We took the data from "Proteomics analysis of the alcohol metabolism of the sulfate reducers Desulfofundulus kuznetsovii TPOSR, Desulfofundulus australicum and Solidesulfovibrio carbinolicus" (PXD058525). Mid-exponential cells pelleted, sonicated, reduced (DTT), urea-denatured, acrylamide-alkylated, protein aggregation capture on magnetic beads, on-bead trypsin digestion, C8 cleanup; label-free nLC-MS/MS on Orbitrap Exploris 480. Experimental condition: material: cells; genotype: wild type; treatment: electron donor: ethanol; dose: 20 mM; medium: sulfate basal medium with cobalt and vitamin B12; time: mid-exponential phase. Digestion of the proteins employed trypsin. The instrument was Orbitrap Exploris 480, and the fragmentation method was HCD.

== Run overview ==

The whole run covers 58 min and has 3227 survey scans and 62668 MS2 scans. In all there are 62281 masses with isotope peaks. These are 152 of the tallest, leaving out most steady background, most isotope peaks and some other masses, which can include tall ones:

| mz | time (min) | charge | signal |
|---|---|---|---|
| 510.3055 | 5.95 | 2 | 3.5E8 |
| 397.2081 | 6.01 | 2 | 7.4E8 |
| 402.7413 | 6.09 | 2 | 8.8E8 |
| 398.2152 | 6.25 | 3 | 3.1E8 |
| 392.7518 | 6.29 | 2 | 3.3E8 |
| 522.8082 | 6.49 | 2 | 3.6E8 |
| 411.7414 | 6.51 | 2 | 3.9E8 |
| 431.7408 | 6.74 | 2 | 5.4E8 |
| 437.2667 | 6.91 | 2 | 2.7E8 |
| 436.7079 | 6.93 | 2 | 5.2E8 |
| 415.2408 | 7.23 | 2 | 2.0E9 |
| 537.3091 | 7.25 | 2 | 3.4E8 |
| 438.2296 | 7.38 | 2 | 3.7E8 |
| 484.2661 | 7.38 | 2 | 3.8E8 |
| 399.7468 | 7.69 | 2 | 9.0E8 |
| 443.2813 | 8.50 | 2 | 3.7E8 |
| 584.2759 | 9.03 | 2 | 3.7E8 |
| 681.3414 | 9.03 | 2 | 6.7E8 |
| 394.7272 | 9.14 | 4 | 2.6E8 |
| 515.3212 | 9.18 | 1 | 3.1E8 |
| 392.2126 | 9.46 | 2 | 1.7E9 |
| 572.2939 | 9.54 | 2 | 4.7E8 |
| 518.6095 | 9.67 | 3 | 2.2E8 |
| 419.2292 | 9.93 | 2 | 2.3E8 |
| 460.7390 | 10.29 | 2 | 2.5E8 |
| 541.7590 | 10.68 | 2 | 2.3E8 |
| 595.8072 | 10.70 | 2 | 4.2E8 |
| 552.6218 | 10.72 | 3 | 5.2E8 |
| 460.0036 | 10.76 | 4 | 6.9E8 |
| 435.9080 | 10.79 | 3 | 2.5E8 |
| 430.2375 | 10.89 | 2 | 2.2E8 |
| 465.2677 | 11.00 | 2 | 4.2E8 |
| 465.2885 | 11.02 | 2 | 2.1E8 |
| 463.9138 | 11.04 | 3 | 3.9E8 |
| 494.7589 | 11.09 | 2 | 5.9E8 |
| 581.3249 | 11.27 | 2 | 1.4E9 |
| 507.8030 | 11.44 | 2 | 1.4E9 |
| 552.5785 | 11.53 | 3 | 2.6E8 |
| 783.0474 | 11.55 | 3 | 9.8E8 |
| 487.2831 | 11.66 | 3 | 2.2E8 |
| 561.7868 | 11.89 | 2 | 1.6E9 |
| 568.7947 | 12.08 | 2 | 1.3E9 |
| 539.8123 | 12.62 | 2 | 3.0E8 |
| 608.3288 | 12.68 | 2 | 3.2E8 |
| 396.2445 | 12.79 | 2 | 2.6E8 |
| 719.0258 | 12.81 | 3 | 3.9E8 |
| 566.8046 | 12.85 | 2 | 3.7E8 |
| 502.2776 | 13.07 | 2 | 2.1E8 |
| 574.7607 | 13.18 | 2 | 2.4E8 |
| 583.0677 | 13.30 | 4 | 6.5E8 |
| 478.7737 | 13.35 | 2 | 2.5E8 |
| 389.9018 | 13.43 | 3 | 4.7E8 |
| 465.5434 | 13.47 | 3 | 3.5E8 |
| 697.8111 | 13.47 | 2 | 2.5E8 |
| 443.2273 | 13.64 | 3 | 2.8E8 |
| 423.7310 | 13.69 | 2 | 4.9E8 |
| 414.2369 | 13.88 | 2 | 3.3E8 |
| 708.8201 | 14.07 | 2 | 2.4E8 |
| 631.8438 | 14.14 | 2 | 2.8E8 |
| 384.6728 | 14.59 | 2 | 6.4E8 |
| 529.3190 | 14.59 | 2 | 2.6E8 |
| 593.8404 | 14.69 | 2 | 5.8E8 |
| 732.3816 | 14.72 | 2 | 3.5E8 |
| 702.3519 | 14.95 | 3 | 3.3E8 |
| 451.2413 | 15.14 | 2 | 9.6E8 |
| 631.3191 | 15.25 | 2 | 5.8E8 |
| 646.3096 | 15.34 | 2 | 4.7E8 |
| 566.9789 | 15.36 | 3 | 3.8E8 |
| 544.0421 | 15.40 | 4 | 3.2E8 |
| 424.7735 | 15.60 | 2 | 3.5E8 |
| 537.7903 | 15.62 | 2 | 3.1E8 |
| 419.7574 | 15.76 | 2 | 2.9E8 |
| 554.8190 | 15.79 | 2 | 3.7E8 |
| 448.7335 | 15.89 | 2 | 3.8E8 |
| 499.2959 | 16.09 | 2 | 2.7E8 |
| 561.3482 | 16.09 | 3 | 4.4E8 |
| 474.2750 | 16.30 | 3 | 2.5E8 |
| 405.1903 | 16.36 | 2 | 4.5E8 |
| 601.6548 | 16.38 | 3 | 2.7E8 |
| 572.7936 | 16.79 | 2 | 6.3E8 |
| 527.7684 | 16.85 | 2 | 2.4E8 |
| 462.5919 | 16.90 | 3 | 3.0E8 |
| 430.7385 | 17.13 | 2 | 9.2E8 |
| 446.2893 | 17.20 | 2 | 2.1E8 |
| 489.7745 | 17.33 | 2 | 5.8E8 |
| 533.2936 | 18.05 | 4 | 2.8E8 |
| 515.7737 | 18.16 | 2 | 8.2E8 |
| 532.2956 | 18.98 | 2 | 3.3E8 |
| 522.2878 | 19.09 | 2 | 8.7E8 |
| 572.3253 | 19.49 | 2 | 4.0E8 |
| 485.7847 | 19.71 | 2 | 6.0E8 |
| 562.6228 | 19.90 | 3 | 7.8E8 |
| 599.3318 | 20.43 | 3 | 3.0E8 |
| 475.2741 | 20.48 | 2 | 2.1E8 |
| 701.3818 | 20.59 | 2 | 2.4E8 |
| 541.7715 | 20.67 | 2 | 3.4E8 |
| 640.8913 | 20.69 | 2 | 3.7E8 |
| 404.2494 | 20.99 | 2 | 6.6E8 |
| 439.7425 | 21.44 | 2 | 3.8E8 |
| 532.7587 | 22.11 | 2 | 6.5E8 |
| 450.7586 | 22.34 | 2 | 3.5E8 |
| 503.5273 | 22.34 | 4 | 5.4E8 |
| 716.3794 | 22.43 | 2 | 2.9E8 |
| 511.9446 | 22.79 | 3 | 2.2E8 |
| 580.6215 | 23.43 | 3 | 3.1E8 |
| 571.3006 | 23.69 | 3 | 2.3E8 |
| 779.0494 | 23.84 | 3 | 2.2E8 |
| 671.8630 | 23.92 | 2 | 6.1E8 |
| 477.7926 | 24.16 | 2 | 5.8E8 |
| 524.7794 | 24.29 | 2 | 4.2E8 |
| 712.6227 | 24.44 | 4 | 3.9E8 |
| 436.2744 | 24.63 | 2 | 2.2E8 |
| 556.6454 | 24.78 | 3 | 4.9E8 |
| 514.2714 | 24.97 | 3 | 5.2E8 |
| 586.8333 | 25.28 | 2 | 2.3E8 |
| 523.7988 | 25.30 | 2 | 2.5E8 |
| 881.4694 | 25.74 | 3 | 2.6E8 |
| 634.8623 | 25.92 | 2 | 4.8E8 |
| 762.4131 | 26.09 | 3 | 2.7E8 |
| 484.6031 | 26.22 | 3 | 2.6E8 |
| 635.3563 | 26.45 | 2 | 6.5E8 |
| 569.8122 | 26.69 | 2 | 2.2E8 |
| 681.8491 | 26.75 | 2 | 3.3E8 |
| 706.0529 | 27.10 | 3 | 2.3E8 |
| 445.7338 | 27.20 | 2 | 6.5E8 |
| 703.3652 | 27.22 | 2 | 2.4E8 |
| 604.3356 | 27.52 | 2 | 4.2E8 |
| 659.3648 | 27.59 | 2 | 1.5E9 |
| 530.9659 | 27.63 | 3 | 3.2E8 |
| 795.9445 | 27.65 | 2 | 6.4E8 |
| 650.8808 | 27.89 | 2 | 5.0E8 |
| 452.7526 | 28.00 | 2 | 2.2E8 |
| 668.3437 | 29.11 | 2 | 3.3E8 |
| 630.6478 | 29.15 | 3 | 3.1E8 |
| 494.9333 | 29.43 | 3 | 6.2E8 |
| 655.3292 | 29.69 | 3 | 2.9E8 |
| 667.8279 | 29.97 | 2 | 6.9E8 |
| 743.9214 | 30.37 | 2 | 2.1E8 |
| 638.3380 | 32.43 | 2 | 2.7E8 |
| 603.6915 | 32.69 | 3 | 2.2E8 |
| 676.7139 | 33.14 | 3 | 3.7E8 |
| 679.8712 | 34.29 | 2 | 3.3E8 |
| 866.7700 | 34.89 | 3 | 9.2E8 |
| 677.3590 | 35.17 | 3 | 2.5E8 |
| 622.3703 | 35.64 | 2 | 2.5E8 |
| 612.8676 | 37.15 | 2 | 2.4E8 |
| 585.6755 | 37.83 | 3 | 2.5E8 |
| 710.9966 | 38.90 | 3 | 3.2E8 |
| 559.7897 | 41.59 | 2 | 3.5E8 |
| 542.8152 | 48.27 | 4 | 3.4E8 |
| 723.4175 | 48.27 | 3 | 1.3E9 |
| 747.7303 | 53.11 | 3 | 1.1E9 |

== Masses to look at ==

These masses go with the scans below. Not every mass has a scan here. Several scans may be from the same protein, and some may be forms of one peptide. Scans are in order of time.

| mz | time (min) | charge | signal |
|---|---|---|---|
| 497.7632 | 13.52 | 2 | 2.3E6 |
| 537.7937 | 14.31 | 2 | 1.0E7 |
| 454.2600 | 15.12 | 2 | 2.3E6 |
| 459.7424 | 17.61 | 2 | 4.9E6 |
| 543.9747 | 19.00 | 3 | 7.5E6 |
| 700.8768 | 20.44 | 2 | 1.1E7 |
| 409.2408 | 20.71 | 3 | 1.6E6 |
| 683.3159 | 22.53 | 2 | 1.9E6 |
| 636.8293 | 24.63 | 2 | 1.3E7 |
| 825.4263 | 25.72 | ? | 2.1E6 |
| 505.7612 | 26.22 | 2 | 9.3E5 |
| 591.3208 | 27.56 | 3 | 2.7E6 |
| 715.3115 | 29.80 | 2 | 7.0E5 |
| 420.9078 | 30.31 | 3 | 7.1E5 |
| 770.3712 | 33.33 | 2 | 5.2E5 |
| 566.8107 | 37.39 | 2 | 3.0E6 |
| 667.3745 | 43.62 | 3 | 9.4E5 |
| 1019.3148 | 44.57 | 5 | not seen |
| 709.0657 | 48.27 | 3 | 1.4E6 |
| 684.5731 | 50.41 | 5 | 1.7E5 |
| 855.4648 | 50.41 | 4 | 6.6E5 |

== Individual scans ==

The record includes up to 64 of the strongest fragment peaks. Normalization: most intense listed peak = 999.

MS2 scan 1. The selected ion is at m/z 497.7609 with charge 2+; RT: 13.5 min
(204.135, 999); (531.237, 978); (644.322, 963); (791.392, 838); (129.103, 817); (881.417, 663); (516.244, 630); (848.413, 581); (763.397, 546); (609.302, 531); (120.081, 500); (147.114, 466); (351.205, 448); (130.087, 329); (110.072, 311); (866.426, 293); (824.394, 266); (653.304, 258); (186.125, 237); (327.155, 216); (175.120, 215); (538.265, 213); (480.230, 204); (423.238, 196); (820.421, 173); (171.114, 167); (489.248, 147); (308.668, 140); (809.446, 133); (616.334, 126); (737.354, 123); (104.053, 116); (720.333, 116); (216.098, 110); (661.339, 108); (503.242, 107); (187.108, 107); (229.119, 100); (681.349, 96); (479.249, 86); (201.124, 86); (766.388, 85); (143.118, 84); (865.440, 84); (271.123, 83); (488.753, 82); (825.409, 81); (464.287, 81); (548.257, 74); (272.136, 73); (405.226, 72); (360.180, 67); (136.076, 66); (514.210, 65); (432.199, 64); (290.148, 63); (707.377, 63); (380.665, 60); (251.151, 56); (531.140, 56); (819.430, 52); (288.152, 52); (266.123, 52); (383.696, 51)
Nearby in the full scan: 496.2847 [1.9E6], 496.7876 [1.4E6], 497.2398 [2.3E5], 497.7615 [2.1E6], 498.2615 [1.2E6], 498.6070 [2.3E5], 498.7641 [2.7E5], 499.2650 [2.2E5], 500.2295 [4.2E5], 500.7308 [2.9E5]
ID: MRNEIFGK - probable, 90%
Assignments:
(204.135, 999) y2; (531.237, 978) b4; (644.322, 963) b5; (791.392, 838) b6; (129.103, 817) y1-H2O; (881.417, 663) ?; (516.244, 630) ?; (848.413, 581) b7; (763.397, 546) a6; (609.302, 531) ?; (120.081, 500) F immonium; (147.114, 466) y1; (351.205, 448) y3; (130.087, 329) y1-NH3; (110.072, 311) ?; (866.426, 293) ?; (824.394, 266) ?; (653.304, 258) ?; (186.125, 237) y2-H2O; (327.155, 216) ?; (175.120, 215) ?; (538.265, 213) ?; (480.230, 204) ?; (423.238, 196) y7-H2O²⁺; (820.421, 173) a7; (171.114, 167) ?; (489.248, 147) p-NH3²⁺; (308.668, 140) ?; (809.446, 133) ?; (616.334, 126) ?; (737.354, 123) ?; (104.053, 116) M immonium; (720.333, 116) ?; (216.098, 110) ?; (661.339, 108) ?; (503.242, 107) a4; (187.108, 107) y2-NH3; (229.119, 100) ?; (681.349, 96) ?; (479.249, 86) ?; (201.124, 86) ?; (766.388, 85) ?; (143.118, 84) ?; (865.440, 84) ?; (271.123, 83) b2-NH3; (488.753, 82) p-H2O²⁺; (825.409, 81) ?; (464.287, 81) y4; (548.257, 74) ?; (272.136, 73) ?; (405.226, 72) ?; (360.180, 67) ?; (136.076, 66) ?; (514.210, 65) b4-NH3; (432.199, 64) ?; (290.148, 63) ?; (707.377, 63) y6; (380.665, 60) ?; (251.151, 56) ?; (531.140, 56) ?; (819.430, 52) ?; (288.152, 52) b2; (266.123, 52) b4²⁺; (383.696, 51) ?

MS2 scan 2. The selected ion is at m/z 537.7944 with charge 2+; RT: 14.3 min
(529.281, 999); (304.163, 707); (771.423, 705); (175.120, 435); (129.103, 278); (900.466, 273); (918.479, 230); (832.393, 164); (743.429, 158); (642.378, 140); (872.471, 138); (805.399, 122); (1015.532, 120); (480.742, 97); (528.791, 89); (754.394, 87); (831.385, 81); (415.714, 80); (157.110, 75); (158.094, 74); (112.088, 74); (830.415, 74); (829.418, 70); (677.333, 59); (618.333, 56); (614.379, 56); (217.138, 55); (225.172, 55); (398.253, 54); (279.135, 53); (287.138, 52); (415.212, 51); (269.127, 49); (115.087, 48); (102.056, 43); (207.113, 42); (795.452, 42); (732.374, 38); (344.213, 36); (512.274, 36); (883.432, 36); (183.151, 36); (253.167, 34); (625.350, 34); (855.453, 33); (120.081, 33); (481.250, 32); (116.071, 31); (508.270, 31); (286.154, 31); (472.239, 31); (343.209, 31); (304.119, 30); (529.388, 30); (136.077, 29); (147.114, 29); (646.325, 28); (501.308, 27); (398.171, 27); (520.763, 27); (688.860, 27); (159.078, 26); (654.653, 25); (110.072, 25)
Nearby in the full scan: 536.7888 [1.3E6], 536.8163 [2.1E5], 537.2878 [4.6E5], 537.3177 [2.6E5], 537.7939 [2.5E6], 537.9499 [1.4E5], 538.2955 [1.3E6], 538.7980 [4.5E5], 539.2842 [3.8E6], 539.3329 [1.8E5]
ID: RLQMLEER - confident, 99%
Assignments:
(529.281, 999) p-NH3²⁺; (304.163, 707) y2; (771.423, 705) b6; (175.120, 435) y1; (129.103, 278) ?; (900.466, 273) b7; (918.479, 230) y7; (832.393, 164) ?; (743.429, 158) a6; (642.378, 140) b5; (872.471, 138) a7; (805.399, 122) y6; (1015.532, 120) ?; (480.742, 97) ?; (528.791, 89) p-H2O²⁺; (754.394, 87) b6-NH3; (831.385, 81) ?; (415.714, 80) ?; (157.110, 75) y1-H2O; (158.094, 74) y1-NH3; (112.088, 74) R-NH3 immonium; (830.415, 74) ?; (829.418, 70) ?; (677.333, 59) y5; (618.333, 56) ?; (614.379, 56) ?; (217.138, 55) ?; (225.172, 55) ?; (398.253, 54) b3; (279.135, 53) ?; (287.138, 52) y2-NH3; (415.212, 51) ?; (269.127, 49) ?; (115.087, 48) ?; (102.056, 43) E immonium; (207.113, 42) ?; (795.452, 42) ?; (732.374, 38) ?; (344.213, 36) ?; (512.274, 36) b4-NH3; (883.432, 36) b7-NH3; (183.151, 36) ?; (253.167, 34) b2-NH3; (625.350, 34) b5-NH3; (855.453, 33) ?; (120.081, 33) ?; (481.250, 32) ?; (116.071, 31) ?; (508.270, 31) ?; (286.154, 31) y2-H2O; (472.239, 31) ?; (343.209, 31) ?; (304.119, 30) ?; (529.388, 30) ?; (136.077, 29) ?; (147.114, 29) ?; (646.325, 28) ?; (501.308, 27) ?; (398.171, 27) ?; (520.763, 27) ?; (688.860, 27) ?; (159.078, 26) ?; (654.653, 25) ?; (110.072, 25) ?

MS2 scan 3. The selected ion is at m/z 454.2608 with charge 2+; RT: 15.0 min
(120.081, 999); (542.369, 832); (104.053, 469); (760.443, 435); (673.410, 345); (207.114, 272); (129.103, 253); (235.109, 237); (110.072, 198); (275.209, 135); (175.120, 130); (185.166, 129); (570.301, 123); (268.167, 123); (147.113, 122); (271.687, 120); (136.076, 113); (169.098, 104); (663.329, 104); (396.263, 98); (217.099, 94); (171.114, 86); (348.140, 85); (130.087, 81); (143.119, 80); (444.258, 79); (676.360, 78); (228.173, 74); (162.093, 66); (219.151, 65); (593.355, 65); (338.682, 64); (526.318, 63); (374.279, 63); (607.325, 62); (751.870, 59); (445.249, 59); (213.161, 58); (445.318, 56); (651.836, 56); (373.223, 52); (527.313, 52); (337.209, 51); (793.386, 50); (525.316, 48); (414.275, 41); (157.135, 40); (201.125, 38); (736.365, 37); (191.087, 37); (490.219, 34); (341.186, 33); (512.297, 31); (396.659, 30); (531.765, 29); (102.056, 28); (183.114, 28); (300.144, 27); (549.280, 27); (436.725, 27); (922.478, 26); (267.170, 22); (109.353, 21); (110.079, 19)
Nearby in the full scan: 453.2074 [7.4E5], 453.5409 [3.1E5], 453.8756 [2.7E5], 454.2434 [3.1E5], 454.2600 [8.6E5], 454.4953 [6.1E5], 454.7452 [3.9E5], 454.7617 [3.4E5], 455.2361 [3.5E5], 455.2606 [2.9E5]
ID: FSMPAVKK - confident, 99%
Assignments:
(120.081, 999) F immonium; (542.369, 832) y5; (104.053, 469) M immonium; (760.443, 435) y7; (673.410, 345) y6; (207.114, 272) a2; (129.103, 253) y1-H2O; (235.109, 237) b2; (110.072, 198) ?; (275.209, 135) y2; (175.120, 130) ?; (185.166, 129) ?; (570.301, 123) ?; (268.167, 123) internal PAV; (147.113, 122) y1; (271.687, 120) y5²⁺; (136.076, 113) ?; (169.098, 104) internal PA; (663.329, 104) ?; (396.263, 98) internal PAVK; (217.099, 94) b2-H2O; (171.114, 86) internal AV; (348.140, 85) b3-H2O; (130.087, 81) y1-NH3; (143.119, 80) internal AV-CO; (444.258, 79) ?; (676.360, 78) ?; (228.173, 74) internal VK; (162.093, 66) ?; (219.151, 65) ?; (593.355, 65) ?; (338.682, 64) ?; (526.318, 63) ?; (374.279, 63) y3; (607.325, 62) ?; (751.870, 59) ?; (445.249, 59) ?; (213.161, 58) ?; (445.318, 56) y4; (651.836, 56) ?; (373.223, 52) ?; (527.313, 52) ?; (337.209, 51) y6²⁺; (793.386, 50) ?; (525.316, 48) ?; (414.275, 41) ?; (157.135, 40) ?; (201.125, 38) ?; (736.365, 37) ?; (191.087, 37) ?; (490.219, 34) ?; (341.186, 33) ?; (512.297, 31) ?; (396.659, 30) ?; (531.765, 29) ?; (102.056, 28) ?; (183.114, 28) ?; (300.144, 27) ?; (549.280, 27) ?; (436.725, 27) ?; (922.478, 26) ?; (267.170, 22) ?; (109.353, 21) ?; (110.079, 19) ?

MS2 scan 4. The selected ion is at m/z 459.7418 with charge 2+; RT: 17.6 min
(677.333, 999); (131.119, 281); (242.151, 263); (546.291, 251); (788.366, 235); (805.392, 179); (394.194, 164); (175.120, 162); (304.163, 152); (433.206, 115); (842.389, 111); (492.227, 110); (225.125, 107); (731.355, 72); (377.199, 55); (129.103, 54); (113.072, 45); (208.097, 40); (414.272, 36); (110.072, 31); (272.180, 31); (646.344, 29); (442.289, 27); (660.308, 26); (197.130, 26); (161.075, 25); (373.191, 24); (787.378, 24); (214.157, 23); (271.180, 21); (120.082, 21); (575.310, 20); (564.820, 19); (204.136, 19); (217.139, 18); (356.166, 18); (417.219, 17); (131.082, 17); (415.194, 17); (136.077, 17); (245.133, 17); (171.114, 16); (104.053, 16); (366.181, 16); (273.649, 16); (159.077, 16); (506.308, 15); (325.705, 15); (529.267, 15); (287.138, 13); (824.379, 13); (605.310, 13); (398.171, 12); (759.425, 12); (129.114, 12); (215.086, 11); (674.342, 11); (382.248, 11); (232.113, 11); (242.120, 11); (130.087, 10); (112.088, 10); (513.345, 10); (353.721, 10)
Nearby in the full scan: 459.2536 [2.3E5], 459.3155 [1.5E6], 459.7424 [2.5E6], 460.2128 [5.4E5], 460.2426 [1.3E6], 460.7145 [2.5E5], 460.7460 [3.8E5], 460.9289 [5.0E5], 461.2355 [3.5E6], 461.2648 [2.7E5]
Relative to scan 2, this peptide measures about 156.11 Da lighter. Recurring here: scan 2's y1, y2, y5 and y6. Moved by the same mass: that scan's b3 to 242.151 (b2 here).
ID: LQMLEER - probable, 95%
Assignments:
(677.333, 999) y5; (131.119, 281) ?; (242.151, 263) b2; (546.291, 251) y4; (788.366, 235) y6-NH3; (805.392, 179) y6; (394.194, 164) y6-H2O²⁺; (175.120, 162) y1; (304.163, 152) y2; (433.206, 115) y3; (842.389, 111) ?; (492.227, 110) ?; (225.125, 107) b2-NH3; (731.355, 72) ?; (377.199, 55) ?; (129.103, 54) ?; (113.072, 45) ?; (208.097, 40) ?; (414.272, 36) ?; (110.072, 31) ?; (272.180, 31) ?; (646.344, 29) ?; (442.289, 27) ?; (660.308, 26) y5-NH3; (197.130, 26) ?; (161.075, 25) ?; (373.191, 24) b3; (787.378, 24) y6-H2O; (214.157, 23) a2; (271.180, 21) ?; (120.082, 21) ?; (575.310, 20) ?; (564.820, 19) ?; (204.136, 19) ?; (217.139, 18) internal ML-CO; (356.166, 18) b3-NH3; (417.219, 17) ?; (131.082, 17) ?; (415.194, 17) y3-H2O; (136.077, 17) ?; (245.133, 17) internal ML; (171.114, 16) ?; (104.053, 16) M immonium; (366.181, 16) ?; (273.649, 16) y4²⁺; (159.077, 16) ?; (506.308, 15) ?; (325.705, 15) ?; (529.267, 15) y4-NH3; (287.138, 13) y2-NH3; (824.379, 13) ?; (605.310, 13) ?; (398.171, 12) ?; (759.425, 12) ?; (129.114, 12) R immonium; (215.086, 11) ?; (674.342, 11) ?; (382.248, 11) ?; (232.113, 11) ?; (242.120, 11) ?; (130.087, 10) ?; (112.088, 10) R-NH3 immonium; (513.345, 10) ?; (353.721, 10) ?

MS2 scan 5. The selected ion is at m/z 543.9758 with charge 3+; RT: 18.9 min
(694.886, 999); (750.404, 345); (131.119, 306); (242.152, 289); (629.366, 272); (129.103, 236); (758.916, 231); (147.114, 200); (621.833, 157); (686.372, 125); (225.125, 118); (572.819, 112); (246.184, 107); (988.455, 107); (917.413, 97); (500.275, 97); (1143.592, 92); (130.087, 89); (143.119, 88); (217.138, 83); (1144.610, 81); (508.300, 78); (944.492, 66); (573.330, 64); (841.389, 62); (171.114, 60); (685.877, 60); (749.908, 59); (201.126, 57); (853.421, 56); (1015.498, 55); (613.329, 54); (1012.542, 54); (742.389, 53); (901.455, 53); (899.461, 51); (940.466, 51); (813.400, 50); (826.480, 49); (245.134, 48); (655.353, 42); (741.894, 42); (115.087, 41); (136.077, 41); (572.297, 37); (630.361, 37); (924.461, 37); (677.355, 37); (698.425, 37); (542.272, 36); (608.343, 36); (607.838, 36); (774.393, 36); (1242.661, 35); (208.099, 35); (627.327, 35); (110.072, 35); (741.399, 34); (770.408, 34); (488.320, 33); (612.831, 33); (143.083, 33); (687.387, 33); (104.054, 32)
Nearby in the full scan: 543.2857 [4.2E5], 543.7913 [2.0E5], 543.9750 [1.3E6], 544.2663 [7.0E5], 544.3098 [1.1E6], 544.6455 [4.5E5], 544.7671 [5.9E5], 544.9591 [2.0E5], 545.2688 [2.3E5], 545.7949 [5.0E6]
ID: LQMLEERLENKVK - confident, 99%
Assignments:
(694.886, 999) y11²⁺; (750.404, 345) y12-NH3²⁺; (131.119, 306) ?; (242.152, 289) b2; (629.366, 272) y10²⁺; (129.103, 236) y1-H2O; (758.916, 231) y12²⁺; (147.114, 200) y1; (621.833, 157) ?; (686.372, 125) y11-NH3²⁺; (225.125, 118) b2-NH3; (572.819, 112) y9²⁺; (246.184, 107) y2; (988.455, 107) ?; (917.413, 97) ?; (500.275, 97) ?; (1143.592, 92) ?; (130.087, 89) y1-NH3; (143.119, 88) ?; (217.138, 83) internal ML-CO; (1144.610, 81) ?; (508.300, 78) y8²⁺; (944.492, 66) ?; (573.330, 64) ?; (841.389, 62) ?; (171.114, 60) ?; (685.877, 60) y11-H2O²⁺; (749.908, 59) y12-H2O²⁺; (201.126, 57) ?; (853.421, 56) ?; (1015.498, 55) ?; (613.329, 54) ?; (1012.542, 54) ?; (742.389, 53) ?; (901.455, 53) ?; (899.461, 51) ?; (940.466, 51) ?; (813.400, 50) ?; (826.480, 49) ?; (245.134, 48) internal ML; (655.353, 42) ?; (741.894, 42) ?; (115.087, 41) ?; (136.077, 41) ?; (572.297, 37) ?; (630.361, 37) ?; (924.461, 37) ?; (677.355, 37) ?; (698.425, 37) ?; (542.272, 36) ?; (608.343, 36) ?; (607.838, 36) ?; (774.393, 36) ?; (1242.661, 35) ?; (208.099, 35) ?; (627.327, 35) ?; (110.072, 35) ?; (741.399, 34) ?; (770.408, 34) ?; (488.320, 33) y4; (612.831, 33) ?; (143.083, 33) ?; (687.387, 33) ?; (104.054, 32) M immonium
Likely also present: VADM[+15.9949]LTYMK, charge 2, m/z 544.27; its peaks: 171.114 b2 | 542.272 y4 | 655.353 y5 | 917.413 y7 | 988.455 y8

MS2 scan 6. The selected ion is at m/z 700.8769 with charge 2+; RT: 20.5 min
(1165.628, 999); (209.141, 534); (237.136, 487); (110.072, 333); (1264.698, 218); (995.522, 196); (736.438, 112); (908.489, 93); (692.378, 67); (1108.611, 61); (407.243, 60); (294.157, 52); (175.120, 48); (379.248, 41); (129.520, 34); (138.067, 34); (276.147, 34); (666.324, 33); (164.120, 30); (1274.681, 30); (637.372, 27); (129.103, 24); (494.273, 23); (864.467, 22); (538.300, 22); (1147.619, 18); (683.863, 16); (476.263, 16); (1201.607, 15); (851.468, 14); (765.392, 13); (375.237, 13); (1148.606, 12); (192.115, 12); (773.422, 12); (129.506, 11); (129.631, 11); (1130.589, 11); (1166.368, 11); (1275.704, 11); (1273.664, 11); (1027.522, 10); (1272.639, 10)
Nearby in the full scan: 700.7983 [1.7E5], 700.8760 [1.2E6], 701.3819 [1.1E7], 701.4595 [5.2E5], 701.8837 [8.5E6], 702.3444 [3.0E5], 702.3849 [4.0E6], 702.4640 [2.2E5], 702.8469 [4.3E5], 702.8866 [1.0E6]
ID: KAADELEVIEQR - probable, 90%
Assignments:
(1165.628, 999) ?; (209.141, 534) ?; (237.136, 487) ?; (110.072, 333) ?; (1264.698, 218) ?; (995.522, 196) ?; (736.438, 112) ?; (908.489, 93) ?; (692.378, 67) ?; (1108.611, 61) ?; (407.243, 60) ?; (294.157, 52) ?; (175.120, 48) y1; (379.248, 41) ?; (129.520, 34) ?; (138.067, 34) ?; (276.147, 34) ?; (666.324, 33) ?; (164.120, 30) ?; (1274.681, 30) ?; (637.372, 27) ?; (129.103, 24) ?; (494.273, 23) ?; (864.467, 22) ?; (538.300, 22) ?; (1147.619, 18) ?; (683.863, 16) ?; (476.263, 16) b9-H2O²⁺; (1201.607, 15) y10; (851.468, 14) ?; (765.392, 13) ?; (375.237, 13) ?; (1148.606, 12) ?; (192.115, 12) ?; (773.422, 12) y6; (129.506, 11) ?; (129.631, 11) ?; (1130.589, 11) y9; (1166.368, 11) ?; (1275.704, 11) ?; (1273.664, 11) ?; (1027.522, 10) ?; (1272.639, 10) y11
Likely also present: HVGLSGDVVYTVR, charge 2, m/z 701.38; its peaks: 237.136 b2 | 294.157 b3 | 375.237 y3 | 407.243 b4 | 494.273 b5 | 538.300 y4 | 637.372 y5 | 666.324 b7 | 736.438 y6 | 765.392 b8 | 851.468 y7 | 864.467 b9 | 908.489 y8 | 995.522 y9 | 1027.522 b10 | 1108.611 y10 | 1165.628 y11 | 1264.698 y12

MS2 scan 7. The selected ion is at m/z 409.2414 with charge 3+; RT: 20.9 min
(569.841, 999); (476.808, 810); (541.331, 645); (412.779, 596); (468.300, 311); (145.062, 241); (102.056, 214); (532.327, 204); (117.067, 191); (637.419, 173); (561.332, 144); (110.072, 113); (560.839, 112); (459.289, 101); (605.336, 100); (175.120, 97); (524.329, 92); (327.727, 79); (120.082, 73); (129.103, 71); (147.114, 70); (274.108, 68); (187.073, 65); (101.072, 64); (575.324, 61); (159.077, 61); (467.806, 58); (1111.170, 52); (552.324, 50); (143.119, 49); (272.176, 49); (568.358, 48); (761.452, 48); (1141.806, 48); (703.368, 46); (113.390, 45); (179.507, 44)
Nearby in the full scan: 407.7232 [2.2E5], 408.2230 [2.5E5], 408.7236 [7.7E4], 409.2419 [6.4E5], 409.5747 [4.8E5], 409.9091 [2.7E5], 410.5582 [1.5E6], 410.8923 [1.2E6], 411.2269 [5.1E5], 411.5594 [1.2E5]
ID: SGEQGILRLPR - confident, 99%
Assignments:
(569.841, 999) y10²⁺; (476.808, 810) y8²⁺; (541.331, 645) y9²⁺; (412.779, 596) y7²⁺; (468.300, 311) y8-NH3²⁺; (145.062, 241) b2; (102.056, 214) E immonium; (532.327, 204) y9-H2O²⁺; (117.067, 191) a2; (637.419, 173) y5-NH3; (561.332, 144) y10-NH3²⁺; (110.072, 113) ?; (560.839, 112) y10-H2O²⁺; (459.289, 101) ?; (605.336, 100) ?; (175.120, 97) y1; (524.329, 92) y4-NH3; (327.727, 79) y5²⁺; (120.082, 73) ?; (129.103, 71) ?; (147.114, 70) ?; (274.108, 68) b3; (187.073, 65) internal GE; (101.072, 64) Q immonium; (575.324, 61) ?; (159.077, 61) internal GE-CO; (467.806, 58) ?; (1111.170, 52) ?; (552.324, 50) ?; (143.119, 49) ?; (272.176, 49) y2; (568.358, 48) ?; (761.452, 48) ?; (1141.806, 48) ?; (703.368, 46) ?; (113.390, 45) ?; (179.507, 44) ?

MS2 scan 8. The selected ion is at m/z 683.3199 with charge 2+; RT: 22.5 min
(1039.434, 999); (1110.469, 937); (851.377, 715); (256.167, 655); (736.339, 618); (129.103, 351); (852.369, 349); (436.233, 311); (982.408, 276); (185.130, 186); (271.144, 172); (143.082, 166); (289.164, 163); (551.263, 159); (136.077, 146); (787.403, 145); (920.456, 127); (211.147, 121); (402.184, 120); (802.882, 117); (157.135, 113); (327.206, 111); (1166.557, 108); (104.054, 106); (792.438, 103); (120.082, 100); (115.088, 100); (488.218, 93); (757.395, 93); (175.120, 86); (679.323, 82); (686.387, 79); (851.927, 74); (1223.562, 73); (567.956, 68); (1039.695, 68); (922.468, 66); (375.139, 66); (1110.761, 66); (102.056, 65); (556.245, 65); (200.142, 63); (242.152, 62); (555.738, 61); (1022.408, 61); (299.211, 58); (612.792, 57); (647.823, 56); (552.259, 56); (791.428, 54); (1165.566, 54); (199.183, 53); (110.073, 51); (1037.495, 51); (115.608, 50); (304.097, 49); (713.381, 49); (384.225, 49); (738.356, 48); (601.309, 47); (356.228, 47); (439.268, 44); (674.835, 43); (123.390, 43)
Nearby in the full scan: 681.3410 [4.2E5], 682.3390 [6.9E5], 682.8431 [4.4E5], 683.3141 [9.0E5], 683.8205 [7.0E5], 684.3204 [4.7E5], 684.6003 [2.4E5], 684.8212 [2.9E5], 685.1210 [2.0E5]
ID: AAIAGMDGQDFGGR - confident, 99%
Assignments:
(1039.434, 999) y10; (1110.469, 937) y11; (851.377, 715) y8; (256.167, 655) b3; (736.339, 618) y7; (129.103, 351) ?; (852.369, 349) ?; (436.233, 311) y4; (982.408, 276) y9; (185.130, 186) internal AI; (271.144, 172) ?; (143.082, 166) b2; (289.164, 163) y3; (551.263, 159) y5; (136.077, 146) ?; (787.403, 145) ?; (920.456, 127) ?; (211.147, 121) ?; (402.184, 120) ?; (802.882, 117) ?; (157.135, 113) internal AI-CO; (327.206, 111) b4; (1166.557, 108) ?; (104.054, 106) M immonium; (792.438, 103) ?; (120.082, 100) F immonium; (115.088, 100) a2; (488.218, 93) ?; (757.395, 93) ?; (175.120, 86) y1; (679.323, 82) y6; (686.387, 79) ?; (851.927, 74) ?; (1223.562, 73) y12; (567.956, 68) ?; (1039.695, 68) ?; (922.468, 66) ?; (375.139, 66) internal AGMD; (1110.761, 66) ?; (102.056, 65) ?; (556.245, 65) y11²⁺ iso1; (200.142, 63) ?; (242.152, 62) internal IAG; (555.738, 61) y11²⁺; (1022.408, 61) y10-NH3; (299.211, 58) a4; (612.792, 57) ?; (647.823, 56) ?; (552.259, 56) ?; (791.428, 54) ?; (1165.566, 54) ?; (199.183, 53) ?; (110.073, 51) ?; (1037.495, 51) ?; (115.608, 50) ?; (304.097, 49) internal GMD; (713.381, 49) ?; (384.225, 49) b5; (738.356, 48) ?; (601.309, 47) ?; (356.228, 47) ?; (439.268, 44) ?; (674.835, 43) ?; (123.390, 43) ?

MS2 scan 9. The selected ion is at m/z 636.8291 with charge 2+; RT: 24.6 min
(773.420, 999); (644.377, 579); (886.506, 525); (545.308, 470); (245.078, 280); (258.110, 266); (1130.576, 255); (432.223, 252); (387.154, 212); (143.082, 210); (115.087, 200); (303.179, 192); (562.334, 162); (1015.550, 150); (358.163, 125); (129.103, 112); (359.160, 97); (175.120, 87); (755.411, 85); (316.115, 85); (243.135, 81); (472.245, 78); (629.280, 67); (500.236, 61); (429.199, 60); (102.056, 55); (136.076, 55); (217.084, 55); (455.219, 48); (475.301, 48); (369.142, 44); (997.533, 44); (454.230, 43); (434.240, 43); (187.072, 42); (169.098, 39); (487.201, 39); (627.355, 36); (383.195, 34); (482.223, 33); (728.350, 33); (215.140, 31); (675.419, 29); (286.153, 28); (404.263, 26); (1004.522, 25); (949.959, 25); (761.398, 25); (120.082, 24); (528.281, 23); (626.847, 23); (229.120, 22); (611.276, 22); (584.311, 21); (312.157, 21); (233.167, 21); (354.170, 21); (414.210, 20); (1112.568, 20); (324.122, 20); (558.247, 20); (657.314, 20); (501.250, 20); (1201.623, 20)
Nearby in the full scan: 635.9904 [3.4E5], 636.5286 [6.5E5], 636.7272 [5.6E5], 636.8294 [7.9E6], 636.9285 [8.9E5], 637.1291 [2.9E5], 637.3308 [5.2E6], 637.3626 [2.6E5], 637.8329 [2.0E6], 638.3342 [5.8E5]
Against scan 6, this peptide measures about 128.10 Da lighter. Shared peaks include that scan's y1, y6, y9 and y10.
ID: AADELEVIEQR - confident, 99%
Assignments:
(773.420, 999) y6; (644.377, 579) y5; (886.506, 525) y7; (545.308, 470) y4; (245.078, 280) internal DE; (258.110, 266) b3; (1130.576, 255) y9; (432.223, 252) y3; (387.154, 212) b4; (143.082, 210) b2; (115.087, 200) a2; (303.179, 192) y2; (562.334, 162) ?; (1015.550, 150) y8; (358.163, 125) internal DEL; (129.103, 112) ?; (359.160, 97) a4; (175.120, 87) y1; (755.411, 85) y6-H2O; (316.115, 85) internal ADE; (243.135, 81) internal EL; (472.245, 78) a5; (629.280, 67) b6; (500.236, 61) b5; (429.199, 60) internal ADEL; (102.056, 55) E immonium; (136.076, 55) ?; (217.084, 55) internal DE-CO; (455.219, 48) ?; (475.301, 48) ?; (369.142, 44) b4-H2O; (997.533, 44) y8-H2O; (454.230, 43) ?; (434.240, 43) ?; (187.072, 42) internal AD; (169.098, 39) ?; (487.201, 39) ?; (627.355, 36) y5-NH3; (383.195, 34) ?; (482.223, 33) b5-H2O; (728.350, 33) b7; (215.140, 31) internal EL-CO; (675.419, 29) ?; (286.153, 28) y2-NH3; (404.263, 26) ?; (1004.522, 25) ?; (949.959, 25) ?; (761.398, 25) ?; (120.082, 24) ?; (528.281, 23) y4-NH3; (626.847, 23) ?; (229.120, 22) internal EV; (611.276, 22) b6-H2O; (584.311, 21) ?; (312.157, 21) ?; (233.167, 21) ?; (354.170, 21) ?; (414.210, 20) y3-H2O; (1112.568, 20) y9-H2O; (324.122, 20) ?; (558.247, 20) ?; (657.314, 20) ?; (501.250, 20) ?; (1201.623, 20) y10

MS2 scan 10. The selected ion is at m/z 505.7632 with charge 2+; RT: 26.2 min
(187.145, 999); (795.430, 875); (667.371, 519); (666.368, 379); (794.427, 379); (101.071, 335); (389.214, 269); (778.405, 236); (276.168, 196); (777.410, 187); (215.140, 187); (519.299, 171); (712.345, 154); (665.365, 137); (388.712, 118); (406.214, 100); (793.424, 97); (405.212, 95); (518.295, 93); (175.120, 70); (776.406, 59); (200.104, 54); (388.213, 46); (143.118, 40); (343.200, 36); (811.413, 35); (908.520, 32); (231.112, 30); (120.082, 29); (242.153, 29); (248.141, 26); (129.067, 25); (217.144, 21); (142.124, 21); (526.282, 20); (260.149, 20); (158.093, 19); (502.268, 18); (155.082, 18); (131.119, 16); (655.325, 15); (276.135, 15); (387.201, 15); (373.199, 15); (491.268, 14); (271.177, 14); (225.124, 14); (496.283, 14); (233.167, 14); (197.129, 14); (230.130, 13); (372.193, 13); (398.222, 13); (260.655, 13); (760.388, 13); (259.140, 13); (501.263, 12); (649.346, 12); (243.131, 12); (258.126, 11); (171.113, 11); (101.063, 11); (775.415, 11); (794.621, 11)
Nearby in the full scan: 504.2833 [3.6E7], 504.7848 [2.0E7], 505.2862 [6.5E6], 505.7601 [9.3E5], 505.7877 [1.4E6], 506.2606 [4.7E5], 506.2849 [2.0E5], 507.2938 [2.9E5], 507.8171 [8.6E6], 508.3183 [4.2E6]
ID: AGAVGEFFGR - probable, 90%
Assignments:
(187.145, 999) ?; (795.430, 875) ?; (667.371, 519) ?; (666.368, 379) ?; (794.427, 379) ?; (101.071, 335) a2; (389.214, 269) ?; (778.405, 236) ?; (276.168, 196) ?; (777.410, 187) ?; (215.140, 187) ?; (519.299, 171) ?; (712.345, 154) y6; (665.365, 137) ?; (388.712, 118) ?; (406.214, 100) y7²⁺; (793.424, 97) ?; (405.212, 95) ?; (518.295, 93) ?; (175.120, 70) y1; (776.406, 59) ?; (200.104, 54) b3; (388.213, 46) ?; (143.118, 40) ?; (343.200, 36) ?; (811.413, 35) y7; (908.520, 32) ?; (231.112, 30) ?; (120.082, 29) F immonium; (242.153, 29) ?; (248.141, 26) ?; (129.067, 25) b2; (217.144, 21) ?; (142.124, 21) ?; (526.282, 20) y4; (260.149, 20) ?; (158.093, 19) y1-NH3; (502.268, 18) ?; (155.082, 18) ?; (131.119, 16) ?; (655.325, 15) y5; (276.135, 15) ?; (387.201, 15) ?; (373.199, 15) ?; (491.268, 14) ?; (271.177, 14) ?; (225.124, 14) ?; (496.283, 14) ?; (233.167, 14) ?; (197.129, 14) ?; (230.130, 13) ?; (372.193, 13) ?; (398.222, 13) ?; (260.655, 13) ?; (760.388, 13) ?; (259.140, 13) ?; (501.263, 12) ?; (649.346, 12) ?; (243.131, 12) ?; (258.126, 11) ?; (171.113, 11) ?; (101.063, 11) ?; (775.415, 11) ?; (794.621, 11) ?
Likely also present: TLQFLETR, charge 2, m/z 504.28; its peaks: 215.140 b2 | 276.168 y2 | 343.200 b3 | 405.212 y3 | 518.295 y4 | 665.365 y5 | 793.424 y6

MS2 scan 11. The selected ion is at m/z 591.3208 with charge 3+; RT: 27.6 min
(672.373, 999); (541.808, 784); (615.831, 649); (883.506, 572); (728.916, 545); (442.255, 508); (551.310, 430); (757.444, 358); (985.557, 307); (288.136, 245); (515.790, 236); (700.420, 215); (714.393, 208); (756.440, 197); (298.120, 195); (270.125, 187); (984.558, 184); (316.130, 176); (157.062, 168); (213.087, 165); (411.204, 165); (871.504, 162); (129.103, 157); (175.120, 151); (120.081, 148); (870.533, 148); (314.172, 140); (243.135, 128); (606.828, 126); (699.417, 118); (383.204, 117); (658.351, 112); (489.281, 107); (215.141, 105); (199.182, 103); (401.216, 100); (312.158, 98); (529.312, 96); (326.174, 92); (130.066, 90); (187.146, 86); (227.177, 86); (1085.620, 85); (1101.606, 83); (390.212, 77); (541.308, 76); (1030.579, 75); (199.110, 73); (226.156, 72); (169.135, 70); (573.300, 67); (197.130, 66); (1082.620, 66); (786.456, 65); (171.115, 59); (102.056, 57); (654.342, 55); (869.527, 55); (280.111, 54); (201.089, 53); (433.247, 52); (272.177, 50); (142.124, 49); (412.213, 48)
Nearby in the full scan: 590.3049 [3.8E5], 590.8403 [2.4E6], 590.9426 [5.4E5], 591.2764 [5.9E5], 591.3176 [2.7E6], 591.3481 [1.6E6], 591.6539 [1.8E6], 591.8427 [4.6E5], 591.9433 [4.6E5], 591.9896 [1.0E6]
ID: EWILEAFPKEKPER - confident, 99%
Assignments:
(672.373, 999) y11²⁺; (541.808, 784) ?; (615.831, 649) y10²⁺; (883.506, 572) y7; (728.916, 545) y12²⁺; (442.255, 508) y7²⁺; (551.310, 430) y9²⁺; (757.444, 358) ?; (985.557, 307) ?; (288.136, 245) a2; (515.790, 236) y8²⁺; (700.420, 215) ?; (714.393, 208) ?; (756.440, 197) ?; (298.120, 195) b2-H2O; (270.125, 187) ?; (984.558, 184) ?; (316.130, 176) b2; (157.062, 168) ?; (213.087, 165) ?; (411.204, 165) b3-H2O; (871.504, 162) ?; (129.103, 157) ?; (175.120, 151) y1; (120.081, 148) F immonium; (870.533, 148) ?; (314.172, 140) internal LEA; (243.135, 128) internal LE; (606.828, 126) y10-H2O²⁺; (699.417, 118) ?; (383.204, 117) y3-H2O; (658.351, 112) y5; (489.281, 107) ?; (215.141, 105) internal LE-CO; (199.182, 103) internal IL-CO; (401.216, 100) y3; (312.158, 98) ?; (529.312, 96) y4; (326.174, 92) ?; (130.066, 90) ?; (187.146, 86) ?; (227.177, 86) internal IL; (1085.620, 85) ?; (1101.606, 83) y9; (390.212, 77) ?; (541.308, 76) ?; (1030.579, 75) y8; (199.110, 73) ?; (226.156, 72) internal PK; (169.135, 70) ?; (573.300, 67) ?; (197.130, 66) ?; (1082.620, 66) ?; (786.456, 65) y6; (171.115, 59) ?; (102.056, 57) a1; (654.342, 55) ?; (869.527, 55) ?; (280.111, 54) ?; (201.089, 53) internal EA; (433.247, 52) y7-H2O²⁺; (272.177, 50) ?; (142.124, 49) ?; (412.213, 48) ?
Likely also present: VPDLGPLVGASR, charge 2, m/z 590.84; its peaks: 197.130 b2 | 312.158 b3 | 390.212 y4 | 489.281 y5 | 699.417 y7 | 756.440 y8 | 869.527 y9 | 984.558 y10

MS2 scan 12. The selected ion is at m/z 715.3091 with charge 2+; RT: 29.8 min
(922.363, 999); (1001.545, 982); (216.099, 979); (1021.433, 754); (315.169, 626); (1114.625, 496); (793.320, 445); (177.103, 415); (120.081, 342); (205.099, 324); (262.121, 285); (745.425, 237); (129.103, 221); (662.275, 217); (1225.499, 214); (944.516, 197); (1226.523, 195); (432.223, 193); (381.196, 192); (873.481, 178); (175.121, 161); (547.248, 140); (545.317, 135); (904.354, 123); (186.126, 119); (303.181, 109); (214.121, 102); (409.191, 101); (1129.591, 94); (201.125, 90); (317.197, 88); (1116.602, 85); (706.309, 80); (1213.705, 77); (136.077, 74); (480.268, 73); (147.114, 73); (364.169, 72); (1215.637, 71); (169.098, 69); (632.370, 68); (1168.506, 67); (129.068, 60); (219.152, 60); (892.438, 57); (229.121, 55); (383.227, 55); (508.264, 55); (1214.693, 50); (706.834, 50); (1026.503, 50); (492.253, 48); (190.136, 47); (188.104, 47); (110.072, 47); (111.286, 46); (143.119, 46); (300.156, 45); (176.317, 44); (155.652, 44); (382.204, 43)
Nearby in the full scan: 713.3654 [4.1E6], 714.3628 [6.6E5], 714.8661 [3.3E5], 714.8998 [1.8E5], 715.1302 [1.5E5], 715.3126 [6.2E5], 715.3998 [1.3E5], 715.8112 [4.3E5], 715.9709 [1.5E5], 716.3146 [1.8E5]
ID: GFGFVEMDDEGAR - confident, 99%
Assignments:
(922.363, 999) y8; (1001.545, 982) ?; (216.099, 979) ?; (1021.433, 754) y9; (315.169, 626) ?; (1114.625, 496) ?; (793.320, 445) y7; (177.103, 415) a2; (120.081, 342) F immonium; (205.099, 324) b2; (262.121, 285) b3; (745.425, 237) ?; (129.103, 221) ?; (662.275, 217) y6; (1225.499, 214) ?; (944.516, 197) ?; (1226.523, 195) ?; (432.223, 193) y4; (381.196, 192) a4; (873.481, 178) ?; (175.121, 161) y1; (547.248, 140) y5; (545.317, 135) ?; (904.354, 123) y8-H2O; (186.126, 119) ?; (303.181, 109) y3; (214.121, 102) ?; (409.191, 101) b4; (1129.591, 94) ?; (201.125, 90) internal VE-CO; (317.197, 88) ?; (1116.602, 85) ?; (706.309, 80) p-H2O²⁺; (1213.705, 77) ?; (136.077, 74) ?; (480.268, 73) ?; (147.114, 73) ?; (364.169, 72) ?; (1215.637, 71) ?; (169.098, 69) ?; (632.370, 68) ?; (1168.506, 67) y10; (129.068, 60) internal GA; (219.152, 60) ?; (892.438, 57) ?; (229.121, 55) internal VE; (383.227, 55) ?; (508.264, 55) b5; (1214.693, 50) ?; (706.834, 50) ?; (1026.503, 50) ?; (492.253, 48) ?; (190.136, 47) ?; (188.104, 47) ?; (110.072, 47) ?; (111.286, 46) ?; (143.119, 46) ?; (300.156, 45) ?; (176.317, 44) ?; (155.652, 44) ?; (382.204, 43) ?
Likely also present: TNVLGAQSLLDAAR, charge 2, m/z 714.90; its peaks: 216.099 b2 | 315.169 b3 | 317.197 y3 | 745.425 y7 | 873.481 y8 | 944.516 y9 | 1001.545 y10 | 1114.625 y11 | 1213.705 y12

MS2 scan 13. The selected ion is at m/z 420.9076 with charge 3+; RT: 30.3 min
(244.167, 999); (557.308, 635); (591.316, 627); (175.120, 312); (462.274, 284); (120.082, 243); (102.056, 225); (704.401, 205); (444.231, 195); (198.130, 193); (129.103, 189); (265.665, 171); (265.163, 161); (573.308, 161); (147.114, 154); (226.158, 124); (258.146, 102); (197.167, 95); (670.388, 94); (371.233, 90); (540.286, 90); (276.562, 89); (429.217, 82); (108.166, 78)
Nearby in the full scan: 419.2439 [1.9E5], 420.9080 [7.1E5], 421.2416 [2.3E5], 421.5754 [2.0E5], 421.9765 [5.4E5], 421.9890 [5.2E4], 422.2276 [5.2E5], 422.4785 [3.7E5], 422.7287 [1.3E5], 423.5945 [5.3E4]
ID: KEWILEAFPK - confident, 99%
Assignments:
(244.167, 999) y2; (557.308, 635) b4; (591.316, 627) y5; (175.120, 312) ?; (462.274, 284) y4; (120.082, 243) F immonium; (102.056, 225) E immonium; (704.401, 205) y6; (444.231, 195) b3; (198.130, 193) ?; (129.103, 189) y1-H2O; (265.665, 171) ?; (265.163, 161) ?; (573.308, 161) y5-H2O; (147.114, 154) y1; (226.158, 124) y2-H2O; (258.146, 102) b2; (197.167, 95) ?; (670.388, 94) b5; (371.233, 90) ?; (540.286, 90) b4-NH3; (276.562, 89) ?; (429.217, 82) internal EWI; (108.166, 78) ?

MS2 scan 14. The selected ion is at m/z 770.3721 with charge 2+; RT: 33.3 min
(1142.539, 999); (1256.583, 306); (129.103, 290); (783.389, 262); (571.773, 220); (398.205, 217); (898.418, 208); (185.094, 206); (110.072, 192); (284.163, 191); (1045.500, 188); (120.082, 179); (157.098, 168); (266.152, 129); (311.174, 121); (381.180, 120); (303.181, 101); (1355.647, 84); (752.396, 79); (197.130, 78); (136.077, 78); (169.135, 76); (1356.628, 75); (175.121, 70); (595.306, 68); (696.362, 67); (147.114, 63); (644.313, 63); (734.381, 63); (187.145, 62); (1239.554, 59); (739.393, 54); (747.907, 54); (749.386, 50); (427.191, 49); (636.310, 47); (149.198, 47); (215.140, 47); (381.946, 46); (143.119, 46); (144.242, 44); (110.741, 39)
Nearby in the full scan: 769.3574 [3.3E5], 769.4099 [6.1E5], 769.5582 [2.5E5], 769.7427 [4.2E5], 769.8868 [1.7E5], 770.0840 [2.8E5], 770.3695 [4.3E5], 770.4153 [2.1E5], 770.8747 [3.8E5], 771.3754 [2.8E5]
ID: SPVNPFDSTAMFAR - confident, 99%
Assignments:
(1142.539, 999) y10; (1256.583, 306) y11; (129.103, 290) ?; (783.389, 262) y7; (571.773, 220) y10²⁺; (398.205, 217) b4; (898.418, 208) y8; (185.094, 206) b2; (110.072, 192) ?; (284.163, 191) b3; (1045.500, 188) ?; (120.082, 179) F immonium; (157.098, 168) a2; (266.152, 129) b3-H2O; (311.174, 121) internal PVN; (381.180, 120) b4-NH3; (303.181, 101) ?; (1355.647, 84) y12; (752.396, 79) ?; (197.130, 78) internal PV; (136.077, 78) ?; (169.135, 76) internal PV-CO; (1356.628, 75) ?; (175.121, 70) y1; (595.306, 68) y5; (696.362, 67) y6; (147.114, 63) ?; (644.313, 63) ?; (734.381, 63) ?; (187.145, 62) ?; (1239.554, 59) y11-NH3; (739.393, 54) ?; (747.907, 54) ?; (749.386, 50) ?; (427.191, 49) ?; (636.310, 47) ?; (149.198, 47) ?; (215.140, 47) ?; (381.946, 46) ?; (143.119, 46) ?; (144.242, 44) ?; (110.741, 39) ?

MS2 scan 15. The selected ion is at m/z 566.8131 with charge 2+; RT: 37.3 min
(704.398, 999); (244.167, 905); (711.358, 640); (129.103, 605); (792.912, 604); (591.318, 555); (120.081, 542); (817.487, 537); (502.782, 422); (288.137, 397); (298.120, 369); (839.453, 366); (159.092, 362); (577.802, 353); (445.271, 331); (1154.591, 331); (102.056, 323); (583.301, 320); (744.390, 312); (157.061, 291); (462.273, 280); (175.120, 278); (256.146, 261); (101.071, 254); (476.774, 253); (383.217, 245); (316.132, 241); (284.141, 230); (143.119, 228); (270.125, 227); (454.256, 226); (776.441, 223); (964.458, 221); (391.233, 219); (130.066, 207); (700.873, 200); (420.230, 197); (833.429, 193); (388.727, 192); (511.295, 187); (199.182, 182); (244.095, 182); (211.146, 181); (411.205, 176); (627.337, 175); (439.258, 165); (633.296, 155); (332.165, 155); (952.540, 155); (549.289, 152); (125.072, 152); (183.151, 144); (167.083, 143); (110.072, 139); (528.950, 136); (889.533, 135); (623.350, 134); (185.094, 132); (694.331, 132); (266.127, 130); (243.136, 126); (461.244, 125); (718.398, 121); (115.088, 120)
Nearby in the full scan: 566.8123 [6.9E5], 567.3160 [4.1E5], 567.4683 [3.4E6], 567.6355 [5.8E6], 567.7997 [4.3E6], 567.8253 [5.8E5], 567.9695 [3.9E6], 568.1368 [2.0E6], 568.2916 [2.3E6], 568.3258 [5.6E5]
Against scan 13, this peptide measures about 128.09 Da lighter. Recurring here: that scan's y2, y4, y5 and y6.
ID: EWILEAFPK - probable, 90%
Assignments:
(704.398, 999) y6; (244.167, 905) y2; (711.358, 640) ?; (129.103, 605) y1-H2O; (792.912, 604) ?; (591.318, 555) y5; (120.081, 542) F immonium; (817.487, 537) y7; (502.782, 422) ?; (288.137, 397) a2; (298.120, 369) b2-H2O; (839.453, 366) ?; (159.092, 362) W immonium; (577.802, 353) ?; (445.271, 331) ?; (1154.591, 331) ?; (102.056, 323) a1; (583.301, 320) ?; (744.390, 312) ?; (157.061, 291) ?; (462.273, 280) y4; (175.120, 278) ?; (256.146, 261) ?; (101.071, 254) ?; (476.774, 253) ?; (383.217, 245) ?; (316.132, 241) b2; (284.141, 230) ?; (143.119, 228) ?; (270.125, 227) ?; (454.256, 226) ?; (776.441, 223) ?; (964.458, 221) ?; (391.233, 219) y3; (130.066, 207) ?; (700.873, 200) ?; (420.230, 197) ?; (833.429, 193) ?; (388.727, 192) ?; (511.295, 187) ?; (199.182, 182) ?; (244.095, 182) ?; (211.146, 181) ?; (411.205, 176) b3-H2O; (627.337, 175) ?; (439.258, 165) ?; (633.296, 155) ?; (332.165, 155) ?; (952.540, 155) ?; (549.289, 152) ?; (125.072, 152) ?; (183.151, 144) ?; (167.083, 143) ?; (110.072, 139) ?; (528.950, 136) ?; (889.533, 135) ?; (623.350, 134) ?; (185.094, 132) ?; (694.331, 132) ?; (266.127, 130) ?; (243.136, 126) ?; (461.244, 125) internal LEAF; (718.398, 121) ?; (115.088, 120) ?

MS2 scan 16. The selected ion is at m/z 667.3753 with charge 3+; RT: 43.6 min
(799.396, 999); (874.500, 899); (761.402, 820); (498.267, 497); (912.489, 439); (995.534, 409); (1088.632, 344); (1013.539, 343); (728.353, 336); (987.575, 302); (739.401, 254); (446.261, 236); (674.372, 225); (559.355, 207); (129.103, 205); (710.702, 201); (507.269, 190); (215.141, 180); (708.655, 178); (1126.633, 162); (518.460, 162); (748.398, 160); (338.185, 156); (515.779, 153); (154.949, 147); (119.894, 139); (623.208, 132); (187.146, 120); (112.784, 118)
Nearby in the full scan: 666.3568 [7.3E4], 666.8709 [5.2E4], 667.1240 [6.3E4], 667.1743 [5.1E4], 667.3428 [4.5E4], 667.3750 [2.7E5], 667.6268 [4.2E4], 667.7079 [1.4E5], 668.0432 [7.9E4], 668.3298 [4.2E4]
ID: KGQDLDAAITLISDLGIEK - confident, 99%
Assignments:
(799.396, 999) b8; (874.500, 899) y8; (761.402, 820) y7; (498.267, 497) b10-H2O²⁺; (912.489, 439) b9; (995.534, 409) b10-H2O; (1088.632, 344) y10; (1013.539, 343) b10; (728.353, 336) b7; (987.575, 302) y9; (739.401, 254) ?; (446.261, 236) y4; (674.372, 225) y6; (559.355, 207) y5; (129.103, 205) y1-H2O; (710.702, 201) ?; (507.269, 190) b10²⁺; (215.141, 180) internal IT; (708.655, 178) ?; (1126.633, 162) ?; (518.460, 162) ?; (748.398, 160) ?; (338.185, 156) ?; (515.779, 153) ?; (154.949, 147) ?; (119.894, 139) ?; (623.208, 132) ?; (187.146, 120) internal IT-CO; (112.784, 118) ?

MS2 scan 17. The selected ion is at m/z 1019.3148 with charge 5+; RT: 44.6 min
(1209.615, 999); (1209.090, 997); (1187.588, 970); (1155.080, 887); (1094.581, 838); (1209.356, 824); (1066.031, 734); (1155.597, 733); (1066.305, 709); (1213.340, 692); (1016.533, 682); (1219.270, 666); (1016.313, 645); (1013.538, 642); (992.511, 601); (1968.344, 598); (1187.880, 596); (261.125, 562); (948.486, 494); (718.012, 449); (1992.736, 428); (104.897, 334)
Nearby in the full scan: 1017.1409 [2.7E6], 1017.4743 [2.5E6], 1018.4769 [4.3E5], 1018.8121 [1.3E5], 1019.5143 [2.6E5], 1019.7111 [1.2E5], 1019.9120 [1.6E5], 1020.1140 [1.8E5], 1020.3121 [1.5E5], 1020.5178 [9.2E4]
ID: unidentified

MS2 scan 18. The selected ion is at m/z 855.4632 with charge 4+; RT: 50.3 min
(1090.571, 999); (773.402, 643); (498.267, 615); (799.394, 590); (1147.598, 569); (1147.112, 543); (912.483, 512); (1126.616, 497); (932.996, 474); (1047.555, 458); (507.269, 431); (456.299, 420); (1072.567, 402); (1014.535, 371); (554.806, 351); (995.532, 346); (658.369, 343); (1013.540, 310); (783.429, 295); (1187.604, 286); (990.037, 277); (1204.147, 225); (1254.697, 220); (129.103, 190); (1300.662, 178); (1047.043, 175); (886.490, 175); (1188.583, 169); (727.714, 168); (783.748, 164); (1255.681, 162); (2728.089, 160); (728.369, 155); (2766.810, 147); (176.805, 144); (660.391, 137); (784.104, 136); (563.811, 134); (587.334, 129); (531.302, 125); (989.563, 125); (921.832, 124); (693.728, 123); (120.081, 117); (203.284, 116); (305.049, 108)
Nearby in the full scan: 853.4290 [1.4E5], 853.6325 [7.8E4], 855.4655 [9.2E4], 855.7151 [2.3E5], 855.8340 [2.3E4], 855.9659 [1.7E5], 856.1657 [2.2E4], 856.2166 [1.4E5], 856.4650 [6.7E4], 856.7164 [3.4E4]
Relative to scan 16, the neutral mass is about 1418.72 Da heavier. Shared peaks include that scan's b7, b8, b9, b10 and b10²⁺.
ID: KGQDLDAAITLISDLGIEKHIDWLDAMPLAR - confident, 99%
Assignments:
(1090.571, 999) y19²⁺; (773.402, 643) y7; (498.267, 615) b10-H2O²⁺; (799.394, 590) b8; (1147.598, 569) ?; (1147.112, 543) y20²⁺; (912.483, 512) b9; (1126.616, 497) b11; (932.996, 474) y16²⁺; (1047.555, 458) ?; (507.269, 431) b10²⁺; (456.299, 420) y4; (1072.567, 402) y9; (1014.535, 371) b10 iso1; (554.806, 351) b11-H2O²⁺; (995.532, 346) b10-H2O; (658.369, 343) y6; (1013.540, 310) b10; (783.429, 295) y13²⁺; (1187.604, 286) y10; (990.037, 277) ?; (1204.147, 225) ?; (1254.697, 220) ?; (129.103, 190) ?; (1300.662, 178) y11; (1047.043, 175) y18²⁺; (886.490, 175) y8; (1188.583, 169) ?; (727.714, 168) ?; (783.748, 164) ?; (1255.681, 162) ?; (2728.089, 160) ?; (728.369, 155) b7; (2766.810, 147) ?; (176.805, 144) ?; (660.391, 137) ?; (784.104, 136) ?; (563.811, 134) b11²⁺; (587.334, 129) y5; (531.302, 125) ?; (989.563, 125) ?; (921.832, 124) ?; (693.728, 123) ?; (120.081, 117) ?; (203.284, 116) ?; (305.049, 108) ?

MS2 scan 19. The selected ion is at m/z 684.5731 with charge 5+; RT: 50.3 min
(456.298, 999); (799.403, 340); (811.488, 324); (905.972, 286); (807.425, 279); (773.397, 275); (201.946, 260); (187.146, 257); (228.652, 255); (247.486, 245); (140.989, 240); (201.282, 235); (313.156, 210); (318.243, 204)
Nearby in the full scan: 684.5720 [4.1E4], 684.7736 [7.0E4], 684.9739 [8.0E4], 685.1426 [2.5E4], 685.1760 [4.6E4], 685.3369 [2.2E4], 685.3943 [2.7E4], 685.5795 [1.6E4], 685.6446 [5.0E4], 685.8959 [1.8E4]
The same neutral mass as scan 18, in a different charge state and at about the same time. Recurring here: scan 18's b8, y4 and y7.
ID: KGQDLDAAITLISDLGIEKHIDWLDAMPLAR - possible, 60%; another sequence or form - possible, 40%
Assignments:
(456.298, 999) y4; (799.403, 340) b8; (811.488, 324) ?; (905.972, 286) ?; (807.425, 279) ?; (773.397, 275) y7; (201.946, 260) ?; (187.146, 257) ?; (228.652, 255) y4²⁺; (247.486, 245) ?; (140.989, 240) ?; (201.282, 235) ?; (313.156, 210) ?; (318.243, 204) ?

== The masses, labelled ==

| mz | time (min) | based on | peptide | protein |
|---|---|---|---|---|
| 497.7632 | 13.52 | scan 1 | MRNEIFGK | Glycosyl transferase family 1 domain-containing protein (A0A4P6HVN2) |
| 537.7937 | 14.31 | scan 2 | RLQMLEER | Mobilization protein (A0A4P6HVX8) |
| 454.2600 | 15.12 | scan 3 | FSMPAVKK | Mobilization protein (A0A4P6HVX8) |
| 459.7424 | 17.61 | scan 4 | LQMLEER | Mobilization protein (A0A4P6HVX8) |
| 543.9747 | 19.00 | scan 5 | LQMLEERLENKVK | Mobilization protein (A0A4P6HVX8) |
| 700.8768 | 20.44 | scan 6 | KAADELEVIEQR | Mobilization protein (A0A4P6HVX8) |
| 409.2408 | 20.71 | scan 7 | SGEQGILRLPR | Glycosyl transferase family 1 domain-containing protein (A0A4P6HVN2) |
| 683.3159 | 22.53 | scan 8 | AAIAGMDGQDFGGR | RNA-binding protein (A0A4P6HWZ9) |
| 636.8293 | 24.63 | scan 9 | AADELEVIEQR | Mobilization protein (A0A4P6HVX8) |
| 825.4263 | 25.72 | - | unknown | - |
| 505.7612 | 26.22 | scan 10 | AGAVGEFFGR | SorC family transcriptional regulator (A0A4P6HMT9) |
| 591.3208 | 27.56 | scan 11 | EWILEAFPKEKPER | Mobilization protein (A0A4P6HVX8) |
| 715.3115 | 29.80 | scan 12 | GFGFVEMDDEGAR | RNA-binding protein (A0A4P6HWZ9) |
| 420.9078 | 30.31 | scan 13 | KEWILEAFPK | Mobilization protein (A0A4P6HVX8) |
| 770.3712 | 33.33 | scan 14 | SPVNPFDSTAMFAR | SorC family transcriptional regulator (A0A4P6HMT9) |
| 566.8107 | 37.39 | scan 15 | EWILEAFPK | Mobilization protein (A0A4P6HVX8) |
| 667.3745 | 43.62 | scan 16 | KGQDLDAAITLISDLGIEK | Glycosyl transferase family 1 domain-containing protein (A0A4P6HVN2) |
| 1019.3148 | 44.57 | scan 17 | unknown | - |
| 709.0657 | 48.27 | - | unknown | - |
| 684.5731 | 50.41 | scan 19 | KGQDLDAAITLISDLGIEKHIDWLDAMPLAR (uncertain) | Glycosyl transferase family 1 domain-containing protein (A0A4P6HVN2), if the peptide is right |
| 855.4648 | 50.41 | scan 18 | KGQDLDAAITLISDLGIEKHIDWLDAMPLAR | Glycosyl transferase family 1 domain-containing protein (A0A4P6HVN2) |

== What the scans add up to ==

- Scans 1, 7, 16 and 18: 4 peptides of Glycosyl transferase family 1 domain-containing protein (C3Y92_20090, A0A4P6HVN2, Solidesulfovibrio carbinolicus). These scans cover residues 60-101 and 139-146 of its 206 residues. Scan 19 may belong here too.
- Scans 2, 3, 4, 5, 6, 9, 11, 13 and 15: 9 peptides of Mobilization protein (C3Y92_20595, A0A4P6HVX8, Solidesulfovibrio carbinolicus). These scans cover residues 8-21, 25-36 and 68-89 of its 102 residues.
- Scans 8 and 12: 2 peptides of RNA-binding protein (C3Y92_00270, A0A4P6HWZ9, Solidesulfovibrio carbinolicus). These scans cover residues 45-71 of its 94 residues.
- Scans 10 and 14: 2 peptides of SorC family transcriptional regulator (C3Y92_12690, A0A4P6HMT9, Solidesulfovibrio carbinolicus). These scans cover residues 150-163 and 237-246 of its 315 residues.